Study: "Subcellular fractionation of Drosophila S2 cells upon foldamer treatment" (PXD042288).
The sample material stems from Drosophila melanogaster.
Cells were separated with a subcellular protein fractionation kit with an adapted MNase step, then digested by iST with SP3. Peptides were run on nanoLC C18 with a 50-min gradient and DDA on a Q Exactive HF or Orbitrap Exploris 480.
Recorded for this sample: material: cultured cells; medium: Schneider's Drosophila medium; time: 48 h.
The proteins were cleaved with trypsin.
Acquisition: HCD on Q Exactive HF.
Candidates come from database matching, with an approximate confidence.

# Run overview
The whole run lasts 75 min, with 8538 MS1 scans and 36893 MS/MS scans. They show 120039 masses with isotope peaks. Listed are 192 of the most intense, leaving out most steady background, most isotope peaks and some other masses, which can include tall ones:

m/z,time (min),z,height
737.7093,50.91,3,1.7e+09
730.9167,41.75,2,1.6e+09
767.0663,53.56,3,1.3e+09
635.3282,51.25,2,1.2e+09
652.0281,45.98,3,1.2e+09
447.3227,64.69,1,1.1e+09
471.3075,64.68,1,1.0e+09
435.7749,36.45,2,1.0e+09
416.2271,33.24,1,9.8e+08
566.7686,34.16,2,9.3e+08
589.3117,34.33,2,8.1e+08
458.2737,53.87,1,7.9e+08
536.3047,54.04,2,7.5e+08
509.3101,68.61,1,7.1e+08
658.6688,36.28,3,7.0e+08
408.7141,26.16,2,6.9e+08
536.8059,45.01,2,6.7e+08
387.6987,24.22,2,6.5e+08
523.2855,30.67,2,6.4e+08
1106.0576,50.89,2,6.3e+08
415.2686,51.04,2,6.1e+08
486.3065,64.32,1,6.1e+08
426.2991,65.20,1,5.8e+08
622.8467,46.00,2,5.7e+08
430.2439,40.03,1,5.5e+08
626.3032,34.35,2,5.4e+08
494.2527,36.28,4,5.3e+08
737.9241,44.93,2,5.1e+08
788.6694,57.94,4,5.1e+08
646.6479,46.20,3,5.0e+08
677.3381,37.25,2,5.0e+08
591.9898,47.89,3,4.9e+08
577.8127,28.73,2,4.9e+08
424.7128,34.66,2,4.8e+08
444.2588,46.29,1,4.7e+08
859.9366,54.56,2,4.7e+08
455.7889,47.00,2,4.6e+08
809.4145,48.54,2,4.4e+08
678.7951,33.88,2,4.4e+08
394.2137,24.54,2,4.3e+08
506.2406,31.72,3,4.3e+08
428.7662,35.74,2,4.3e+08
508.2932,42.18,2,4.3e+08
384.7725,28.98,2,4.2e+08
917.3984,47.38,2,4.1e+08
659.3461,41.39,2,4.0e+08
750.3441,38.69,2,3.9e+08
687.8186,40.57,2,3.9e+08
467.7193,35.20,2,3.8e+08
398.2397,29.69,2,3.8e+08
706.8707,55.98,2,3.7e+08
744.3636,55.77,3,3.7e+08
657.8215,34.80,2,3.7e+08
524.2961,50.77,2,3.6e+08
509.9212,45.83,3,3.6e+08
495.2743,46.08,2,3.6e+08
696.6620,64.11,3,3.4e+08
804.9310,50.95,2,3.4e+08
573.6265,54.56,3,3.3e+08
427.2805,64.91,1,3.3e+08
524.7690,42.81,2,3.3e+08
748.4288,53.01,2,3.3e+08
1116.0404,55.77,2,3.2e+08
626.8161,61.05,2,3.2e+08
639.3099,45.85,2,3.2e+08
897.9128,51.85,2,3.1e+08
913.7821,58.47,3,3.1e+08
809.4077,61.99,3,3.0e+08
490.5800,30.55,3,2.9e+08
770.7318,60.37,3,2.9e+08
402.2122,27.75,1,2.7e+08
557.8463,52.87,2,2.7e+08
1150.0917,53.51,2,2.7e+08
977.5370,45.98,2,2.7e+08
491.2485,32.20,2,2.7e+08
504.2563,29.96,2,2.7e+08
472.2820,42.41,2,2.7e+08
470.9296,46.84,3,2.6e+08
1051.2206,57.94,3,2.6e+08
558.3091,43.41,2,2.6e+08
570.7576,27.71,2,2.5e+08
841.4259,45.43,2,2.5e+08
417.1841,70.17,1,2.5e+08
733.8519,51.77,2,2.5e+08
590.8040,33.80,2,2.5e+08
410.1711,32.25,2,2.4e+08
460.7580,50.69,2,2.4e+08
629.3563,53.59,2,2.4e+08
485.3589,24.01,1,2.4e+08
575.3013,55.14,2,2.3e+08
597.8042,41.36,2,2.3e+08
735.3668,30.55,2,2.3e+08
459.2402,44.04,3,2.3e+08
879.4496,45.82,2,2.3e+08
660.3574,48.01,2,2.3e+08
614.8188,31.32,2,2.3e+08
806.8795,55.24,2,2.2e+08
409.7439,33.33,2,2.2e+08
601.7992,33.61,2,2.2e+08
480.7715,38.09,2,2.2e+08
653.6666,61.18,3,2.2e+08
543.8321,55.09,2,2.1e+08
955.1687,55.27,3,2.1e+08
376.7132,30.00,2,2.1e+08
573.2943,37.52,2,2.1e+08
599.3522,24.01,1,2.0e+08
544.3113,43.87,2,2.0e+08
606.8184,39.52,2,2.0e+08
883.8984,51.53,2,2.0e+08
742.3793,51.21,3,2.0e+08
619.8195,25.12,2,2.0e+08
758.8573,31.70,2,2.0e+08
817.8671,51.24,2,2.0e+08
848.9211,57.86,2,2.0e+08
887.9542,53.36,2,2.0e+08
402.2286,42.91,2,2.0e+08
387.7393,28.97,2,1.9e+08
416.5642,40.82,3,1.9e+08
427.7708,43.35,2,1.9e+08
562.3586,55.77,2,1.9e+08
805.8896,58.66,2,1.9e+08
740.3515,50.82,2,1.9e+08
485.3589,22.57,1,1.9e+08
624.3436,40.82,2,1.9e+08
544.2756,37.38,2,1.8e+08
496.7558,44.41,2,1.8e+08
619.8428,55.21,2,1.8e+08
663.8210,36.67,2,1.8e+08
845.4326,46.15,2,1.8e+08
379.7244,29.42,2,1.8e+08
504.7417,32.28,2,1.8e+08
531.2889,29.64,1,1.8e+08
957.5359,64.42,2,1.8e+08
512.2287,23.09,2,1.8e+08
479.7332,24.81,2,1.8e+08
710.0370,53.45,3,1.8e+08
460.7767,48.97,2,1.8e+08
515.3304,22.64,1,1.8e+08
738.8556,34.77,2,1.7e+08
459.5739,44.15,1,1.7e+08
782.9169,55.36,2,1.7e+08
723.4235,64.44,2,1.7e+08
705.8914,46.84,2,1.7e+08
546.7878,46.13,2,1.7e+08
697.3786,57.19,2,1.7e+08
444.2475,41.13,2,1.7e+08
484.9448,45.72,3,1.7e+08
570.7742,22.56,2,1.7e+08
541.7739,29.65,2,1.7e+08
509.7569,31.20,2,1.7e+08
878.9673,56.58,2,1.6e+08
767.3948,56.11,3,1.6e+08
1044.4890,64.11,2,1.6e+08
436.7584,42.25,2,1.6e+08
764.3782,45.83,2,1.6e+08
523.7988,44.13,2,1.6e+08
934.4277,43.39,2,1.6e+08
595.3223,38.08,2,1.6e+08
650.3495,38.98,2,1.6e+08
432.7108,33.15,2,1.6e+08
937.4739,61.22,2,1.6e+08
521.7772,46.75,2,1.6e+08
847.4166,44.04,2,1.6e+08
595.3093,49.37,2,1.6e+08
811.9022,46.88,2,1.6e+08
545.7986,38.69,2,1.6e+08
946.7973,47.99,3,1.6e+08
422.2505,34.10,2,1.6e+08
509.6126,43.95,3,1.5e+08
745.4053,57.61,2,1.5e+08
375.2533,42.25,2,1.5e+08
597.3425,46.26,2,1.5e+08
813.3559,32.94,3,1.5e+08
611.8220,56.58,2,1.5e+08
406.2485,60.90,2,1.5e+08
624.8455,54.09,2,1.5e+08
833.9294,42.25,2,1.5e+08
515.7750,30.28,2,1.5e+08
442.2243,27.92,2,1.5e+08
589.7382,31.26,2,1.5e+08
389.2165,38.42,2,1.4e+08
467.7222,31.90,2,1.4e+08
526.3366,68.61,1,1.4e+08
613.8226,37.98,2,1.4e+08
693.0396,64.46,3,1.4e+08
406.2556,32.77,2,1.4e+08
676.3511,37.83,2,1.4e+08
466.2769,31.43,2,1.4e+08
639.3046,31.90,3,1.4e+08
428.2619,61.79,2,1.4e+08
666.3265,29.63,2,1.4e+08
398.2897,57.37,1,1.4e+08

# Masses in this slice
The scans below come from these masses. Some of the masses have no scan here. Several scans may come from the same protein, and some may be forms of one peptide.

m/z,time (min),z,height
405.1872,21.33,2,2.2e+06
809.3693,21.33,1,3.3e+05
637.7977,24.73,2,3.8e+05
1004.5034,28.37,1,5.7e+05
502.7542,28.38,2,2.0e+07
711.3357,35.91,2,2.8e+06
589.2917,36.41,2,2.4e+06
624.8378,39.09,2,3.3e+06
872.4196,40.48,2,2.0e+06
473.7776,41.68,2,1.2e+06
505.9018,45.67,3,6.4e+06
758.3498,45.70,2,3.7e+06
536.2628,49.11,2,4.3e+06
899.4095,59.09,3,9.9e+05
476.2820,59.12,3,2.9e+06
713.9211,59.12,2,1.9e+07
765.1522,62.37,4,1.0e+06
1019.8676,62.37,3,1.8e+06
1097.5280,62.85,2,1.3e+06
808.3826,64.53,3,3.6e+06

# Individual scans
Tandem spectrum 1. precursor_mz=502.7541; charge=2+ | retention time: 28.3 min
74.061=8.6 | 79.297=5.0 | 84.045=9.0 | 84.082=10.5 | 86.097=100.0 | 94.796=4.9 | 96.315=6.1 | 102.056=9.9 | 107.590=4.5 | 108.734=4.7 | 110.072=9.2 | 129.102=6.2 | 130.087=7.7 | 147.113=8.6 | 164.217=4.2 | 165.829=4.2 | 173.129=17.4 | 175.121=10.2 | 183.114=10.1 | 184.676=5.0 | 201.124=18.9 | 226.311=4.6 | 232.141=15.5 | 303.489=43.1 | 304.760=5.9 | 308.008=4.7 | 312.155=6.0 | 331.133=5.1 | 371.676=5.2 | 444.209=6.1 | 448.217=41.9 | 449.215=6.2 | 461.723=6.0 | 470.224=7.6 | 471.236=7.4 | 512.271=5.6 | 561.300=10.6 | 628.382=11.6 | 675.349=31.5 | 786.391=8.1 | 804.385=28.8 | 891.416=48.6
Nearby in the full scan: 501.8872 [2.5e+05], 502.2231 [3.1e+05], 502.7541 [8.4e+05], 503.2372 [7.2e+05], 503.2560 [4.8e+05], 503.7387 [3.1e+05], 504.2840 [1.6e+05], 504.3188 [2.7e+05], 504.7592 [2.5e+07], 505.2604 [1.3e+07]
Ions assigned: 84.045 imm. E-H2O, 86.097 imm. L/I, 102.056 imm. E, 173.129 a2, 175.121 y1, 183.114 b2-H2O, 201.124 b2, 232.141 y2, 312.155 b3-H2O, 444.209 b4, 448.217 y4, 561.300 y5, 675.349 y6, 804.385 y7, 891.416 y8
Ranked matches:
  ISENLSEGR | 0.99

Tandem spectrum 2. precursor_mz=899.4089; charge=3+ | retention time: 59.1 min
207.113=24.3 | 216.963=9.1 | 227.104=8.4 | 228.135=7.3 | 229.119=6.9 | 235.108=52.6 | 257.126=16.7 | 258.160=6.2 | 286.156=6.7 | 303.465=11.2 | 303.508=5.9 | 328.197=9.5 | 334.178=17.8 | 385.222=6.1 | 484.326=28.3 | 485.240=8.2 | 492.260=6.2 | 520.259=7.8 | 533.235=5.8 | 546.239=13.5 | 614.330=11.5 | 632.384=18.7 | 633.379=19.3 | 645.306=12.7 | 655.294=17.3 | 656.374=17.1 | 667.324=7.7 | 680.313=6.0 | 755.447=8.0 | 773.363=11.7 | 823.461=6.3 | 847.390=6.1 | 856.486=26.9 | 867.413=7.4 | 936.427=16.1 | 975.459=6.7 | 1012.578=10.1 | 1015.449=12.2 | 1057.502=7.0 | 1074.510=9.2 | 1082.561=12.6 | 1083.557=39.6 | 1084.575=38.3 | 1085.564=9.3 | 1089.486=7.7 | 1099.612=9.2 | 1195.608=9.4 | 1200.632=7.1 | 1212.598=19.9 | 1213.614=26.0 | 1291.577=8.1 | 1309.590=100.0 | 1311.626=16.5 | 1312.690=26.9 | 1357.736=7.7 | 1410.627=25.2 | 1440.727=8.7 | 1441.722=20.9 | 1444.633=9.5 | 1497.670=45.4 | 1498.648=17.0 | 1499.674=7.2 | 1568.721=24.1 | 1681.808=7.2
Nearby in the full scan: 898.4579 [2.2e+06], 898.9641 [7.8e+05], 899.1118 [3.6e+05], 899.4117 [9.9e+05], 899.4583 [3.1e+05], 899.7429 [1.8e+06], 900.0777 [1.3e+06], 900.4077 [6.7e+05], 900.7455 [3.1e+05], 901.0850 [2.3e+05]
Ions assigned: 207.113 a2, 227.104 internal PE, 228.135 internal QV, 235.108 b2, 258.160 internal VW-CO, 286.156 internal VW, 334.178 b3, 385.222 y3, 492.260 a4, 520.259 b4, 533.235 y8-H2O++, 546.239 y4, 645.306 y5, 655.294 y10++, 667.324 b5, 773.363 y6, 936.427 y7, 1015.449 b9, 1291.577 y10-H2O, 1309.590 y10, 1410.627 y11, 1497.670 y12, 1568.721 y13, 1681.808 y14
Ranked matches:
  YAVWFGGSM[+15.9949]LASTPEFYQVC[+58.0055]HTK | 0.90

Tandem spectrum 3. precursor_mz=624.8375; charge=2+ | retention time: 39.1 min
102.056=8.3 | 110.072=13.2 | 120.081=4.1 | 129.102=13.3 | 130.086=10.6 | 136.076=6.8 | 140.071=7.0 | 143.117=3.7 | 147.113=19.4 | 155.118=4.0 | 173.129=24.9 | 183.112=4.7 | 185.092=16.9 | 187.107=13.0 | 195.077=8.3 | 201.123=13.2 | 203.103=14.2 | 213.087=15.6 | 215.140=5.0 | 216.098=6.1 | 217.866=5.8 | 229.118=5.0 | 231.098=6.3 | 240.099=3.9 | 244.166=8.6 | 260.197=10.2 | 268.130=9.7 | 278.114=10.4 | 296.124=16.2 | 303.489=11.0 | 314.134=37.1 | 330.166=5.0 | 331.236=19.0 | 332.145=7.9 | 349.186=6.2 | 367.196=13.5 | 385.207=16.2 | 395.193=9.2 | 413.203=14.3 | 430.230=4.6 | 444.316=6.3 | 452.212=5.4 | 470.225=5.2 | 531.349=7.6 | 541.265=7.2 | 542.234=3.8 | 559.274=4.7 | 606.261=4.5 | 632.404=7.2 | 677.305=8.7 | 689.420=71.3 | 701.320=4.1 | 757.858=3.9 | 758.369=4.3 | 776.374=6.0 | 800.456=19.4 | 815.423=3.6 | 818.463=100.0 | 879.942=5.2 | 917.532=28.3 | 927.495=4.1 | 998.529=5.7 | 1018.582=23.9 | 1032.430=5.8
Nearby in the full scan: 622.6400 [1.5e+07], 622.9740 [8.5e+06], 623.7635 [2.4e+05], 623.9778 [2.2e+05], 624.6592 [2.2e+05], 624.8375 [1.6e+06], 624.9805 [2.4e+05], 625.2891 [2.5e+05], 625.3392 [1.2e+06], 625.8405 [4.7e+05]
Ions assigned: 102.056 a1, 129.102 y1-H2O, 130.086 y1-NH3, 147.113 y1, 173.129 internal TV-CO, 183.112 internal TV-H2O, 201.123 internal TV, 203.103 a2, 213.087 b2-H2O, 229.118 internal VE, 231.098 b2, 260.197 y2, 314.134 b3-H2O, 330.166 internal TVE, 331.236 y3, 332.145 b3, 413.203 b4-H2O, 444.316 y4, 531.349 y5, 632.404 y6, 689.420 y7, 800.456 y8-H2O, 818.463 y8, 917.532 y9, 1018.582 y10
Ranked matches:
  ETTVEGTSIALK | 0.99

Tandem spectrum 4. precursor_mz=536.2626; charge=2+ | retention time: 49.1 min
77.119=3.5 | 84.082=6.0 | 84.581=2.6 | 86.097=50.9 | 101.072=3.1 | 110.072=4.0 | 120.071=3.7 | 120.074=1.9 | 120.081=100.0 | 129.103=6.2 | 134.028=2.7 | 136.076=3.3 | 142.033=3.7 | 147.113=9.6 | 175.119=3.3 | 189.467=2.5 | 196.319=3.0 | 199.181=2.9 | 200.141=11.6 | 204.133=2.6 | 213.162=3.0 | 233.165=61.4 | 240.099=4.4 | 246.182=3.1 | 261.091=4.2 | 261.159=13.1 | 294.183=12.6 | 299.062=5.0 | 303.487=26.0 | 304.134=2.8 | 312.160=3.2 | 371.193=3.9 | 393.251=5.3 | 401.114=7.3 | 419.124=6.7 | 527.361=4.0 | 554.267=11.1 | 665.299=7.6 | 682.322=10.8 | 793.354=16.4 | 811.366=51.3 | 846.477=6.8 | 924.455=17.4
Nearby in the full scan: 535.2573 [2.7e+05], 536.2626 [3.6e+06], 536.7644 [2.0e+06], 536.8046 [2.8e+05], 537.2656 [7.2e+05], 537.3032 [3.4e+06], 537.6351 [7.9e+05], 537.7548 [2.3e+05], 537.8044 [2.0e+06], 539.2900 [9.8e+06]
Ions assigned: 84.082 imm. K-NH3, 86.097 imm. L/I, 101.072 imm. Q, 120.081 imm. F, 129.103 y1-H2O, 147.113 y1, 233.165 a2, 261.091 internal C[+58.0055]V, 261.159 b2, 294.183 y2, 371.193 internal LEQ, 393.251 y3, 401.114 internal EQC[+58.0055]-H2O, 419.124 internal EQC[+58.0055], 554.267 y4, 665.299 y5-NH3, 682.322 y5, 793.354 y6-H2O, 811.366 y6, 924.455 y7
Ranked matches:
  FLEQC[+58.0055]VFK | 0.90

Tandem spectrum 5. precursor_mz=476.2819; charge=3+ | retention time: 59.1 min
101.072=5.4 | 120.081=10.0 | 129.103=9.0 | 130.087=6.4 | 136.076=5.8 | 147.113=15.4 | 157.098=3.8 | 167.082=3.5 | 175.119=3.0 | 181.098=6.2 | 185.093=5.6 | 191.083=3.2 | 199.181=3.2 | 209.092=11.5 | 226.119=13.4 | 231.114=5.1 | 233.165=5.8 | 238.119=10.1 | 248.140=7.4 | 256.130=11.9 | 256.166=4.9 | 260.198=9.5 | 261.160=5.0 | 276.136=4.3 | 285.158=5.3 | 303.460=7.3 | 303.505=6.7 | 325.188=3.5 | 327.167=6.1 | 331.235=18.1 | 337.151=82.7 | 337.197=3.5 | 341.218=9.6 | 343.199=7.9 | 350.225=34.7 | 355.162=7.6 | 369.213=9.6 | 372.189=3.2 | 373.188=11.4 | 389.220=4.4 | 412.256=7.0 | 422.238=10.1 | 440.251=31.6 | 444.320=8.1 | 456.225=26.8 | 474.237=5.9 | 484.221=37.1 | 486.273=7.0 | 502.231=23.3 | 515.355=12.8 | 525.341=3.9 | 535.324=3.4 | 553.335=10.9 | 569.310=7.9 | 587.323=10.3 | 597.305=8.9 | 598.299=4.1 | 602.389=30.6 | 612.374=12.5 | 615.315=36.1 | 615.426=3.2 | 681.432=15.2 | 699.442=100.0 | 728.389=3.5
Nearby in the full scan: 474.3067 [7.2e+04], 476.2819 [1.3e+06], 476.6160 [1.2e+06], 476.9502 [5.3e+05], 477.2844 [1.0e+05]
Ions assigned: 101.072 imm. Q, 120.081 imm. F, 129.103 y1-H2O, 130.087 y1-NH3, 147.113 y1, 157.098 internal PS-CO, 167.082 internal PS-H2O, 185.093 internal PS, 209.092 b2-H2O, 226.119 internal PQ, 233.165 internal FI-CO, 238.119 internal PSA-H2O, 248.140 internal QF-CO, 256.130 internal PSA, 256.166 internal AIA, 260.198 y2, 261.160 internal FI, 276.136 internal QF, 327.167 a3, 331.235 y3, 337.151 b3-H2O, 341.218 y7-H2O++, 343.199 internal SAIA, 350.225 y7++, 355.162 b3, 369.213 internal IPSA, 373.188 internal PQF, 389.220 internal QFI, 440.251 internal PSAIA, 444.320 y4, 474.237 a4, 484.221 b4-H2O, 486.273 internal PQFI, 502.231 b4, 515.355 y5, 553.335 internal PSAIAI, 587.323 a5, 597.305 b5-H2O, 602.389 y6, 615.315 b5, 681.432 y7-H2O, 699.442 y7
Ranked matches:
  EPQFIIPSAIAIK | 0.99

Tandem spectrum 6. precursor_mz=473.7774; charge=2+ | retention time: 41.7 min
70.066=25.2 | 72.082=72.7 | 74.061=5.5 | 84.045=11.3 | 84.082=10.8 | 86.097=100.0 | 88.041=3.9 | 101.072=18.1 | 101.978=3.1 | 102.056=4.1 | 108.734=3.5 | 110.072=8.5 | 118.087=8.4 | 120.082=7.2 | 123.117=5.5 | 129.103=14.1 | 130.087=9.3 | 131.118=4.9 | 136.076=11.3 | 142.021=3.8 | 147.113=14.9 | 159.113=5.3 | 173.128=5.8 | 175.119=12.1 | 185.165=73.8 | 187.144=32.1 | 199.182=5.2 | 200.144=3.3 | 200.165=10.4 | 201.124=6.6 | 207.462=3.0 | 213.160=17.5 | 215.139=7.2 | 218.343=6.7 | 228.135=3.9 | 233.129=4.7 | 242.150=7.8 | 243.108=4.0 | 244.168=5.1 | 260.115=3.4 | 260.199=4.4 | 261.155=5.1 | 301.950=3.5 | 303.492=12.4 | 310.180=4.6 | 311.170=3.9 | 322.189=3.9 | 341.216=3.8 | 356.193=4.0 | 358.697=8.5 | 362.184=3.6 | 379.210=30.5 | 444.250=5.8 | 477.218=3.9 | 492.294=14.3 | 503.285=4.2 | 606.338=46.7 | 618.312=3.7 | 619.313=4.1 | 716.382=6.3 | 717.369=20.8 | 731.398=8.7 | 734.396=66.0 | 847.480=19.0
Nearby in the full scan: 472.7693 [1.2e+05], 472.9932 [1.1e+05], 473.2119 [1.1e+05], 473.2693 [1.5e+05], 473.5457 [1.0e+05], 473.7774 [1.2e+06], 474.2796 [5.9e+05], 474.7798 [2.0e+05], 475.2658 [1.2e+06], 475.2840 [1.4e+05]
Ions assigned: 72.082 imm. V, 84.045 imm. Q-NH3, 86.097 imm. L/I, 101.072 imm. Q, 120.082 imm. F, 175.119 y1, 185.165 a2, 213.160 b2, 228.135 internal NL, 242.150 internal LQ, 243.108 internal QN, 322.189 y2, 341.216 b3, 356.193 internal LQN, 362.184 y3-NH3, 379.210 y3, 492.294 y4, 606.338 y5, 717.369 y6-NH3, 734.396 y6, 847.480 y7
Ranked matches:
  VLQNLGFR | 0.99

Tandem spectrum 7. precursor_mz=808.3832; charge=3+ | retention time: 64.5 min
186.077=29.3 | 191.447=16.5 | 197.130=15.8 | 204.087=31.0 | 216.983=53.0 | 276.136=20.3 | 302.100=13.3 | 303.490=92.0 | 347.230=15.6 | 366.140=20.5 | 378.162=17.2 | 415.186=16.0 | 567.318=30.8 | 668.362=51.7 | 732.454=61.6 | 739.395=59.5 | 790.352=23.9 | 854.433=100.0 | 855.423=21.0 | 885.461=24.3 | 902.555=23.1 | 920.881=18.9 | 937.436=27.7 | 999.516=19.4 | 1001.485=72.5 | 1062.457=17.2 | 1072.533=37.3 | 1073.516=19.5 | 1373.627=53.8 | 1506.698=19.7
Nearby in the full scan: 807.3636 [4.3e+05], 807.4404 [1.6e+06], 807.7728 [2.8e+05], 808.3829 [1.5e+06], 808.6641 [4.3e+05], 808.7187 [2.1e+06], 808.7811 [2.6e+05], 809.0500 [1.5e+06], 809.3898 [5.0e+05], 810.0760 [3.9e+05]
Ions assigned: 302.100 internal GDE, 347.230 y3, 415.186 b4, 567.318 y5, 668.362 y6, 739.395 y7, 790.352 b7, 854.433 y8, 937.436 b8, 1001.485 y9, 1072.533 y10, 1373.627 y13
Ranked matches:
  GIEDLDFFIGDEAFDATGYSIK | 0.99

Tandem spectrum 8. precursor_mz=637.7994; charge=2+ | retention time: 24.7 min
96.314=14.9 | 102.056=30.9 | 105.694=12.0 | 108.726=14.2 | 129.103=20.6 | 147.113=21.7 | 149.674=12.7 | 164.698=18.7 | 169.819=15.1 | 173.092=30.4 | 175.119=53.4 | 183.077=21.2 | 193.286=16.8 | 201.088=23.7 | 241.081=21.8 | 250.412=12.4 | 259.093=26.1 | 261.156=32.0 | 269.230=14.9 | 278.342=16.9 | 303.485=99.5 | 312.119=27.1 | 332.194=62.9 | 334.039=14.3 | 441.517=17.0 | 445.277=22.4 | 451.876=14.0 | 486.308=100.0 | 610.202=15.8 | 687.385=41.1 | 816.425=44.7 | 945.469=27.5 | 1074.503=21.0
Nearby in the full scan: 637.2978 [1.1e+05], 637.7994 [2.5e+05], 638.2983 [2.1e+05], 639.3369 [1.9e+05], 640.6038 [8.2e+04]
Ions assigned: 102.056 a1, 129.103 y1-H2O, 147.113 y1, 173.092 a2, 183.077 b2-H2O, 201.088 b2, 241.081 internal EE-H2O, 259.093 internal EE, 261.156 y2, 312.119 b3-H2O, 332.194 y3, 445.277 y4, 687.385 y6, 816.425 y7, 945.469 y8, 1074.503 y9
Ranked matches:
  EAEEENQIANK | 0.99

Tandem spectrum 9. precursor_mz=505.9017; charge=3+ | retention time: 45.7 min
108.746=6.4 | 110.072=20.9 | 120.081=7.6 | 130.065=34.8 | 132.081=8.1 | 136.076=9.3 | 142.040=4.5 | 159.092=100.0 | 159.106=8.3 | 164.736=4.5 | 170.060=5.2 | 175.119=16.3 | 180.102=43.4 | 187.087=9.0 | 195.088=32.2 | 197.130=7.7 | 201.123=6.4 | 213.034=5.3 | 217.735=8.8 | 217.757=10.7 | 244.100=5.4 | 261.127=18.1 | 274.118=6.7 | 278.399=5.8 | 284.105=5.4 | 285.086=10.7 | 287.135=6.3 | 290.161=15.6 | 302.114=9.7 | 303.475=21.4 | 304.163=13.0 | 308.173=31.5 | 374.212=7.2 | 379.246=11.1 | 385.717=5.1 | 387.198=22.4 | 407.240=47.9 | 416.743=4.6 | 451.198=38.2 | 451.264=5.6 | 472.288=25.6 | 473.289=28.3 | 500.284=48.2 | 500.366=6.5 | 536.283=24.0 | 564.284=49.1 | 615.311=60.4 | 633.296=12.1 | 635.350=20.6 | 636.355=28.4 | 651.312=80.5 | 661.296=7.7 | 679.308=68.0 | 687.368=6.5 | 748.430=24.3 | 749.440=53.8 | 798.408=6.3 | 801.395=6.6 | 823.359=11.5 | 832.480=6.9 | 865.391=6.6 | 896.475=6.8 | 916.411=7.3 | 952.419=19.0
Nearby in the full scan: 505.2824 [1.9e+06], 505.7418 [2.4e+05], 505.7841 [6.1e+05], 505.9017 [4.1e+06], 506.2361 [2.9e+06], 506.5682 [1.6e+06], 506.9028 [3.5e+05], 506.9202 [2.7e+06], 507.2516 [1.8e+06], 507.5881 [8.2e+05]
Ions assigned: 110.072 imm. H, 159.092 imm. W, 175.119 y1, 195.088 b2, 261.127 internal LM(ox), 274.118 internal DW-CO, 287.135 y2-NH3, 290.161 b3-H2O, 302.114 internal DW, 304.163 y2, 308.173 b3, 379.246 a4, 387.198 y3-CH4SO, 407.240 b4, 451.198 y3, 500.284 y4-CH4SO, 536.283 b5, 564.284 y4, 615.311 y5-CH4SO, 633.296 b6-H2O, 651.312 b6, 679.308 y5, 801.395 y6-CH4SO, 865.391 y6, 952.419 b8
Ranked matches:
  HGLVEDWDLM(ox)ER | 0.99

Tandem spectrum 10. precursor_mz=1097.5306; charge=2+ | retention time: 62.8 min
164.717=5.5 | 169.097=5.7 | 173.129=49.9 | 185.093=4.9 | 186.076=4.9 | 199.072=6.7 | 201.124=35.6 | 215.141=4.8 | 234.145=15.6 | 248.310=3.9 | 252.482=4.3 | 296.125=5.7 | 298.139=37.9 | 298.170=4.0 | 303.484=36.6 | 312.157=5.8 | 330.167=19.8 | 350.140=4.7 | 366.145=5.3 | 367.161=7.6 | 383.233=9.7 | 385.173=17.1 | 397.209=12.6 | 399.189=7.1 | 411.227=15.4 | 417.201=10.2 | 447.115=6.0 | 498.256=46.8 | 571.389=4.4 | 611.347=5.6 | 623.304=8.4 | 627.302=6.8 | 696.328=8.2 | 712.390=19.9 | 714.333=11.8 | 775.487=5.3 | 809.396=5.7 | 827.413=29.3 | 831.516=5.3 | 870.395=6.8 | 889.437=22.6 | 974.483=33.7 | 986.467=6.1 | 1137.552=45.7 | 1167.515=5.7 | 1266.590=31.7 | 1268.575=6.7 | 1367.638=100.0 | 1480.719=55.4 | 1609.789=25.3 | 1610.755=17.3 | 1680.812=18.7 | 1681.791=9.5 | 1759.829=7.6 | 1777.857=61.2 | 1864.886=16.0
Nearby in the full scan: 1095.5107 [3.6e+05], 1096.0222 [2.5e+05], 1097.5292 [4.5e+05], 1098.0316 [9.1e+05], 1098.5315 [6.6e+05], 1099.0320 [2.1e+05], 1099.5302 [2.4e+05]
Ions assigned: 169.097 internal PA, 173.129 a2, 185.093 internal SP, 201.124 b2, 215.141 internal IT, 234.145 y2, 298.139 internal PAE, 312.157 b3-H2O, 330.167 b3, 385.173 internal ESPA, 397.209 y3, 399.189 b4-H2O, 411.227 internal PAEI, 417.201 b4, 498.256 y4, 611.347 y5, 696.328 b7-H2O, 712.390 y6, 714.333 b7, 809.396 b8-H2O, 827.413 b8, 889.437 y15++, 974.483 y8, 1137.552 y9, 1266.590 y10, 1367.638 b12, 1480.719 y12, 1609.789 y13, 1680.812 y14, 1759.829 y15-H2O, 1777.857 y15, 1864.886 y16
Ranked matches:
  SIESPAEITEYFDTITYSK | 0.99

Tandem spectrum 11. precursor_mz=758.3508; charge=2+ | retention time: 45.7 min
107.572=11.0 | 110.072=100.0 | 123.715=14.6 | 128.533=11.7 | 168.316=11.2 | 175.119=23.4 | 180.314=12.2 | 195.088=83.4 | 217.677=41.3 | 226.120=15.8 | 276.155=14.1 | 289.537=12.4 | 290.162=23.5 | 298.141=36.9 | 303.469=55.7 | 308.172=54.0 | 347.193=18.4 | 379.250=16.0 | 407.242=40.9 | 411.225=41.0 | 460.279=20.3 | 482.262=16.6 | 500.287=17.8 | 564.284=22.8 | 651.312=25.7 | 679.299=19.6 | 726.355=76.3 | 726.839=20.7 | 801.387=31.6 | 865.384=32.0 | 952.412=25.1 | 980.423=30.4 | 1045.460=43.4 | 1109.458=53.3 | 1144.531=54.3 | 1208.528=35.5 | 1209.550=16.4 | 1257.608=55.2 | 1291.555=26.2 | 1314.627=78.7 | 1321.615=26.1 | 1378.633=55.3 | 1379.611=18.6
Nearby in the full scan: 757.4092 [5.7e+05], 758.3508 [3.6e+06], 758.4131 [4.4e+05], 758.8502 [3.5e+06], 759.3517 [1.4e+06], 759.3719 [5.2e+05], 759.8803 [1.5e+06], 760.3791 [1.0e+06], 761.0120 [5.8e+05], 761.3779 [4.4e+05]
The same neutral mass as scan 9, in a different charge state and at about the same time. Shared peaks include scan 9's b2, b3, b4, b6, b8, y1, y4 and y6.
Ions assigned: 110.072 imm. H, 175.119 y1, 195.088 b2, 290.162 b3-H2O, 308.172 b3, 407.242 b4, 500.287 y4-CH4SO, 564.284 y4, 651.312 b6, 726.355 precursor-CH4SO++, 801.387 y6-CH4SO, 865.384 y6, 952.412 b8, 980.423 y7, 1045.460 y8-CH4SO, 1109.458 y8, 1144.531 y9-CH4SO, 1208.528 y9, 1257.608 y10-CH4SO, 1314.627 y11-CH4SO, 1321.615 y10, 1378.633 y11
Ranked matches:
  HGLVEDWDLM(ox)ER | 0.99

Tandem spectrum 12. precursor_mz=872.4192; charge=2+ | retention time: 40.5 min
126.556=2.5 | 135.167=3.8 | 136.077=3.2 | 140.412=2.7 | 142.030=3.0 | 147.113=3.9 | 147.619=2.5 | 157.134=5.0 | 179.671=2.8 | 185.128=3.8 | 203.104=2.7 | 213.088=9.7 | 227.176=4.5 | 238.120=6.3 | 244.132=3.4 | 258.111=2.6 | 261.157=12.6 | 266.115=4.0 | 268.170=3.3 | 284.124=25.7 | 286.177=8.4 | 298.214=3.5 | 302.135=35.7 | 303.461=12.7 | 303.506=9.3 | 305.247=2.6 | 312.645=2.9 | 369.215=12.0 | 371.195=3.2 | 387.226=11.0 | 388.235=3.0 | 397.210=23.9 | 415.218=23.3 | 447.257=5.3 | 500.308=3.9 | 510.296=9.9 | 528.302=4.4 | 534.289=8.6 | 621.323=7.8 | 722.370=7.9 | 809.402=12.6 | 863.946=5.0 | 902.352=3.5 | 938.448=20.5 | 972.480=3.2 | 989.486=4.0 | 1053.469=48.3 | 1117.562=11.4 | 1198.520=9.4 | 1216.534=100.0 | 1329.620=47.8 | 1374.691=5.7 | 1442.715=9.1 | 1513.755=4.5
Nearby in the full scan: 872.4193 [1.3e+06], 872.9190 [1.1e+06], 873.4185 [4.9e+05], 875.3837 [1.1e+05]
Ions assigned: 136.077 imm. Y, 147.113 y1, 157.134 internal AL-CO, 185.128 internal AL, 203.104 a2, 213.088 b2-H2O, 227.176 internal LL, 244.132 y2-NH3, 261.157 y2, 284.124 b3-H2O, 286.177 internal TAL, 298.214 internal ALL, 302.135 b3, 387.226 a4, 397.210 b4-H2O, 415.218 b4, 447.257 y4, 500.308 a5, 510.296 b5-H2O, 528.302 b5, 534.289 y5, 621.323 y6, 722.370 y7, 809.402 y8, 938.448 y9, 1053.469 y10, 1198.520 y11-H2O, 1216.534 y11, 1329.620 y12, 1442.715 y13, 1513.755 y14
Ranked matches:
  ETALLYDESTSSSVNK | 0.99

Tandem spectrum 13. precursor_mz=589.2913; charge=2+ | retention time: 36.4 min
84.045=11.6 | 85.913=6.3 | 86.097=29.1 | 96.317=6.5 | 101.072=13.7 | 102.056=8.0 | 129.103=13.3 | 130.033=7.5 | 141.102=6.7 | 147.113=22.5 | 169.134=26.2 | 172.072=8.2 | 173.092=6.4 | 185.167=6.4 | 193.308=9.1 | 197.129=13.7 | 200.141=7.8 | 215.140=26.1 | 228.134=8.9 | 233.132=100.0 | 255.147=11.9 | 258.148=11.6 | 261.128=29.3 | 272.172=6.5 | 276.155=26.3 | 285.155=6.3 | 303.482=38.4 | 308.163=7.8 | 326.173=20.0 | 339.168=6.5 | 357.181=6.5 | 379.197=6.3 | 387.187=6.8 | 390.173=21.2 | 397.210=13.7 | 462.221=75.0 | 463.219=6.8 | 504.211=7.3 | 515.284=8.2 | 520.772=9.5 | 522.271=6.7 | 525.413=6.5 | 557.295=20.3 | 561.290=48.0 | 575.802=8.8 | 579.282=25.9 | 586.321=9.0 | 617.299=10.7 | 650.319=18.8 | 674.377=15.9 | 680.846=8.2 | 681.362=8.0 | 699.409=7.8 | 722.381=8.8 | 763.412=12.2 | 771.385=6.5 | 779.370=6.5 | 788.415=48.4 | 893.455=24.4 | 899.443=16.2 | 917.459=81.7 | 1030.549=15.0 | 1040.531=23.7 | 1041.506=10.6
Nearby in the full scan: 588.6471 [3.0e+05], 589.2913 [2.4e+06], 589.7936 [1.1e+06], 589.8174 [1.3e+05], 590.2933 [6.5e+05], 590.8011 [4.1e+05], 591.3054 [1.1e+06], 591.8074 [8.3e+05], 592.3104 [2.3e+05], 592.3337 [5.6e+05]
Ions assigned: 84.045 imm. E-H2O, 86.097 imm. L/I, 102.056 imm. E, 129.103 y1-H2O, 147.113 y1, 197.129 b2-CH4SO, 200.141 internal NL-CO, 228.134 internal NL, 233.132 a2, 258.148 y2-H2O, 261.128 b2, 276.155 y2, 326.173 b3-CH4SO, 339.168 internal LEN-H2O, 357.181 internal LEN, 387.187 y3-H2O, 390.173 b3, 462.221 y4, 504.211 b4, 557.295 precursor-CH4SO++, 561.290 y5, 617.299 b5, 674.377 y6, 771.385 y7-NH3, 788.415 y7, 899.443 y8-H2O, 917.459 y8, 1030.549 y9
Ranked matches:
  M(ox)LENLVGEEK | 0.99

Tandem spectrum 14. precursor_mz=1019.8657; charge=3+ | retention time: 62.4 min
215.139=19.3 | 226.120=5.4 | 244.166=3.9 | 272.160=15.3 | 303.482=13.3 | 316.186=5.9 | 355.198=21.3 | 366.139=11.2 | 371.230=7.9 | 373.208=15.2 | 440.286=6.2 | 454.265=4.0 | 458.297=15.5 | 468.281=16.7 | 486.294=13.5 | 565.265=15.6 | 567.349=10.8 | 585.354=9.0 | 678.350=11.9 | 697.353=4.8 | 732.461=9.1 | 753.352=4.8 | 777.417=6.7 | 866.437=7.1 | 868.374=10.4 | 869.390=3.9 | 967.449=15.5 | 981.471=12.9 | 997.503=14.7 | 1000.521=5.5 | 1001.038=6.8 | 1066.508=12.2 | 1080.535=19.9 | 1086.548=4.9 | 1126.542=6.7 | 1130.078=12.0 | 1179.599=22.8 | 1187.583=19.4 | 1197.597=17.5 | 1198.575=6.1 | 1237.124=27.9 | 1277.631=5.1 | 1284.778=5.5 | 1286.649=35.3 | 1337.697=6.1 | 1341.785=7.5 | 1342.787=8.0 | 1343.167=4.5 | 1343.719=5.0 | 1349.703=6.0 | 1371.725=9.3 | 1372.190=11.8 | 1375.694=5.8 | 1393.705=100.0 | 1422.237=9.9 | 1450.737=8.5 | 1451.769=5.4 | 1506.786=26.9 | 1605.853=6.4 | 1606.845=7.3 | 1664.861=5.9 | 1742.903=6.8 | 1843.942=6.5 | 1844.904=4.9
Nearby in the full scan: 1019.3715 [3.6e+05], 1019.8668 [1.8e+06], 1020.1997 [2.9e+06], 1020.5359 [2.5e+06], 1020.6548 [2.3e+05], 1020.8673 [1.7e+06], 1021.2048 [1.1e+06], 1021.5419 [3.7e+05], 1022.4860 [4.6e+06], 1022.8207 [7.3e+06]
Ions assigned: 215.139 b2, 272.160 internal LTG, 316.186 b3, 355.198 b4-H2O, 371.230 internal TGIV, 373.208 b4, 458.297 a5, 468.281 b5-H2O, 486.294 b5, 565.265 y5, 567.349 b6-H2O, 585.354 b6, 678.350 y6, 697.353 y13++, 777.417 y7, 997.503 y9, 1000.521 y19++, 1086.548 y21++, 1126.542 y10, 1130.078 y22++, 1187.583 y23++, 1197.597 y11, 1237.124 y24++, 1277.631 y25-H2O++, 1286.649 y25++, 1375.694 y13-H2O, 1393.705 y13, 1422.237 y28++, 1506.786 y14, 1605.853 y15, 1606.845 y15 iso1, 1742.903 y16, 1843.942 y17
Ranked matches:
  TLTGIVVDSGDGVTHVIPVAEGYVIGSC[+58.0055]IK | 0.90

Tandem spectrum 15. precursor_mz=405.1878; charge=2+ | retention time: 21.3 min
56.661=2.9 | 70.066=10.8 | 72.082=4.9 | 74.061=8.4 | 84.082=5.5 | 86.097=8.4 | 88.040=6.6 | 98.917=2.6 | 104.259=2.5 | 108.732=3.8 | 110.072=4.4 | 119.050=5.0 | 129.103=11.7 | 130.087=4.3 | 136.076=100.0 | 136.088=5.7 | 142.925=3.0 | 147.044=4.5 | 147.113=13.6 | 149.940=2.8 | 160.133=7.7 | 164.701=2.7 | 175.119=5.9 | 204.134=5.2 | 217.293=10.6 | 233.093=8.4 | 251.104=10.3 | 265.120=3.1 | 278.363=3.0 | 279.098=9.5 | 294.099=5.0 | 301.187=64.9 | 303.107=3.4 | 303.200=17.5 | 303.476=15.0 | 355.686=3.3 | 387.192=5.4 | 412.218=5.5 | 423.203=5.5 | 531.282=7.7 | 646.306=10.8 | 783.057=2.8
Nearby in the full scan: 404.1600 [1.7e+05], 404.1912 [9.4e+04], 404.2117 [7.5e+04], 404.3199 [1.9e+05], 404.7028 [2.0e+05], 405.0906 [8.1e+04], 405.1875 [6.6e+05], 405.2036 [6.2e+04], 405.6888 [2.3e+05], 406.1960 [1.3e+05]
Ions assigned: 70.066 imm. P, 74.061 imm. T, 84.082 imm. K-NH3, 88.040 imm. D, 129.103 y1-H2O, 130.087 y1-NH3, 136.076 imm. Y, 147.113 y1, 204.134 y2, 251.104 a2, 279.098 b2, 301.187 y3, 412.218 y4-H2O, 531.282 y5, 646.306 y6
Ranked matches:
  YDTEPGK | 0.99

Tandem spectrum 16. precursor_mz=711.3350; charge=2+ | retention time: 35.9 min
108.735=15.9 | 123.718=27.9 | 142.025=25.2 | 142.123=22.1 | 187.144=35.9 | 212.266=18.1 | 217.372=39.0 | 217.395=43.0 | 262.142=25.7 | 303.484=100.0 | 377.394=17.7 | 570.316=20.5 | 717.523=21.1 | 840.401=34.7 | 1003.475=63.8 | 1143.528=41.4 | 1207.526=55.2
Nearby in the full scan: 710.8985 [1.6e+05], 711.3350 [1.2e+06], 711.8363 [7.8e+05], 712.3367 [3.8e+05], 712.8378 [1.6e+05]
Ions assigned: 187.144 a2, 262.142 y2, 840.401 y7, 1003.475 y8, 1143.528 y10-CH4SO, 1207.526 y10
Ranked matches:
  ITGM(ox)YQSSYLDK | 0.90

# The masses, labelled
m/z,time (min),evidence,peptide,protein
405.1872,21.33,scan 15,YDTEPGK,Arp3
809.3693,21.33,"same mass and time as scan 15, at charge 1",YDTEPGK,Arp3
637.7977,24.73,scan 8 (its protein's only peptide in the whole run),EAEEENQIANK,CG9154 (rests on one peptide)
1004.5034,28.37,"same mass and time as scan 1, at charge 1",ISENLSEGR,Arp3
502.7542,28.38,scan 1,ISENLSEGR,Arp3
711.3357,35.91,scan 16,ITGM(ox)YQSSYLDK,glutamyl aminopeptidase (C7LAE2)
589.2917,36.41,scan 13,M(ox)LENLVGEEK,glutamyl aminopeptidase (C7LAE2)
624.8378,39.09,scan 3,ETTVEGTSIALK,glutamyl aminopeptidase (C7LAE2)
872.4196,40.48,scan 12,ETALLYDESTSSSVNK,glutamyl aminopeptidase (C7LAE2)
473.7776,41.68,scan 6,VLQNLGFR,glutamyl aminopeptidase (C7LAE2)
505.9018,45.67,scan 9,HGLVEDWDLM(ox)ER,Arp3
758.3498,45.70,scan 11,HGLVEDWDLM(ox)ER,Arp3
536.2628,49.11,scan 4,FLEQC[+58.0055]VFK,Arp3
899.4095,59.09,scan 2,YAVWFGGSM[+15.9949]LASTPEFYQVC[+58.0055]HTK,Arp3
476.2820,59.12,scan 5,EPQFIIPSAIAIK,Arp3
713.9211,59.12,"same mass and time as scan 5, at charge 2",EPQFIIPSAIAIK,Arp3
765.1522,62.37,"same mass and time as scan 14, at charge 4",TLTGIVVDSGDGVTHVIPVAEGYVIGSC[+58.0055]IK,Arp3
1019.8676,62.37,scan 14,TLTGIVVDSGDGVTHVIPVAEGYVIGSC[+58.0055]IK,Arp3
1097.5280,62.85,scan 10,SIESPAEITEYFDTITYSK,glutamyl aminopeptidase (C7LAE2)
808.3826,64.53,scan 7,GIEDLDFFIGDEAFDATGYSIK,Arp3

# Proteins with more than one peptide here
- Scans 1, 2, 4, 5, 7, 9, 11, 14 and 15: 8 peptides of Actin-related protein 3 (Arp3, P32392). These scans cover residues 26-38, 54-75, 80-99, 162-191, 245-251, 349-357 and 375-397 of its 418 residues.
- Scans 3, 6, 10, 12, 13 and 16: 6 peptides of glutamyl aminopeptidase (CG32473-RC, C7LAE2). These scans cover residues 136-143, 251-262, 352-363, 424-439, 518-536 and 543-552 of its 1025 residues.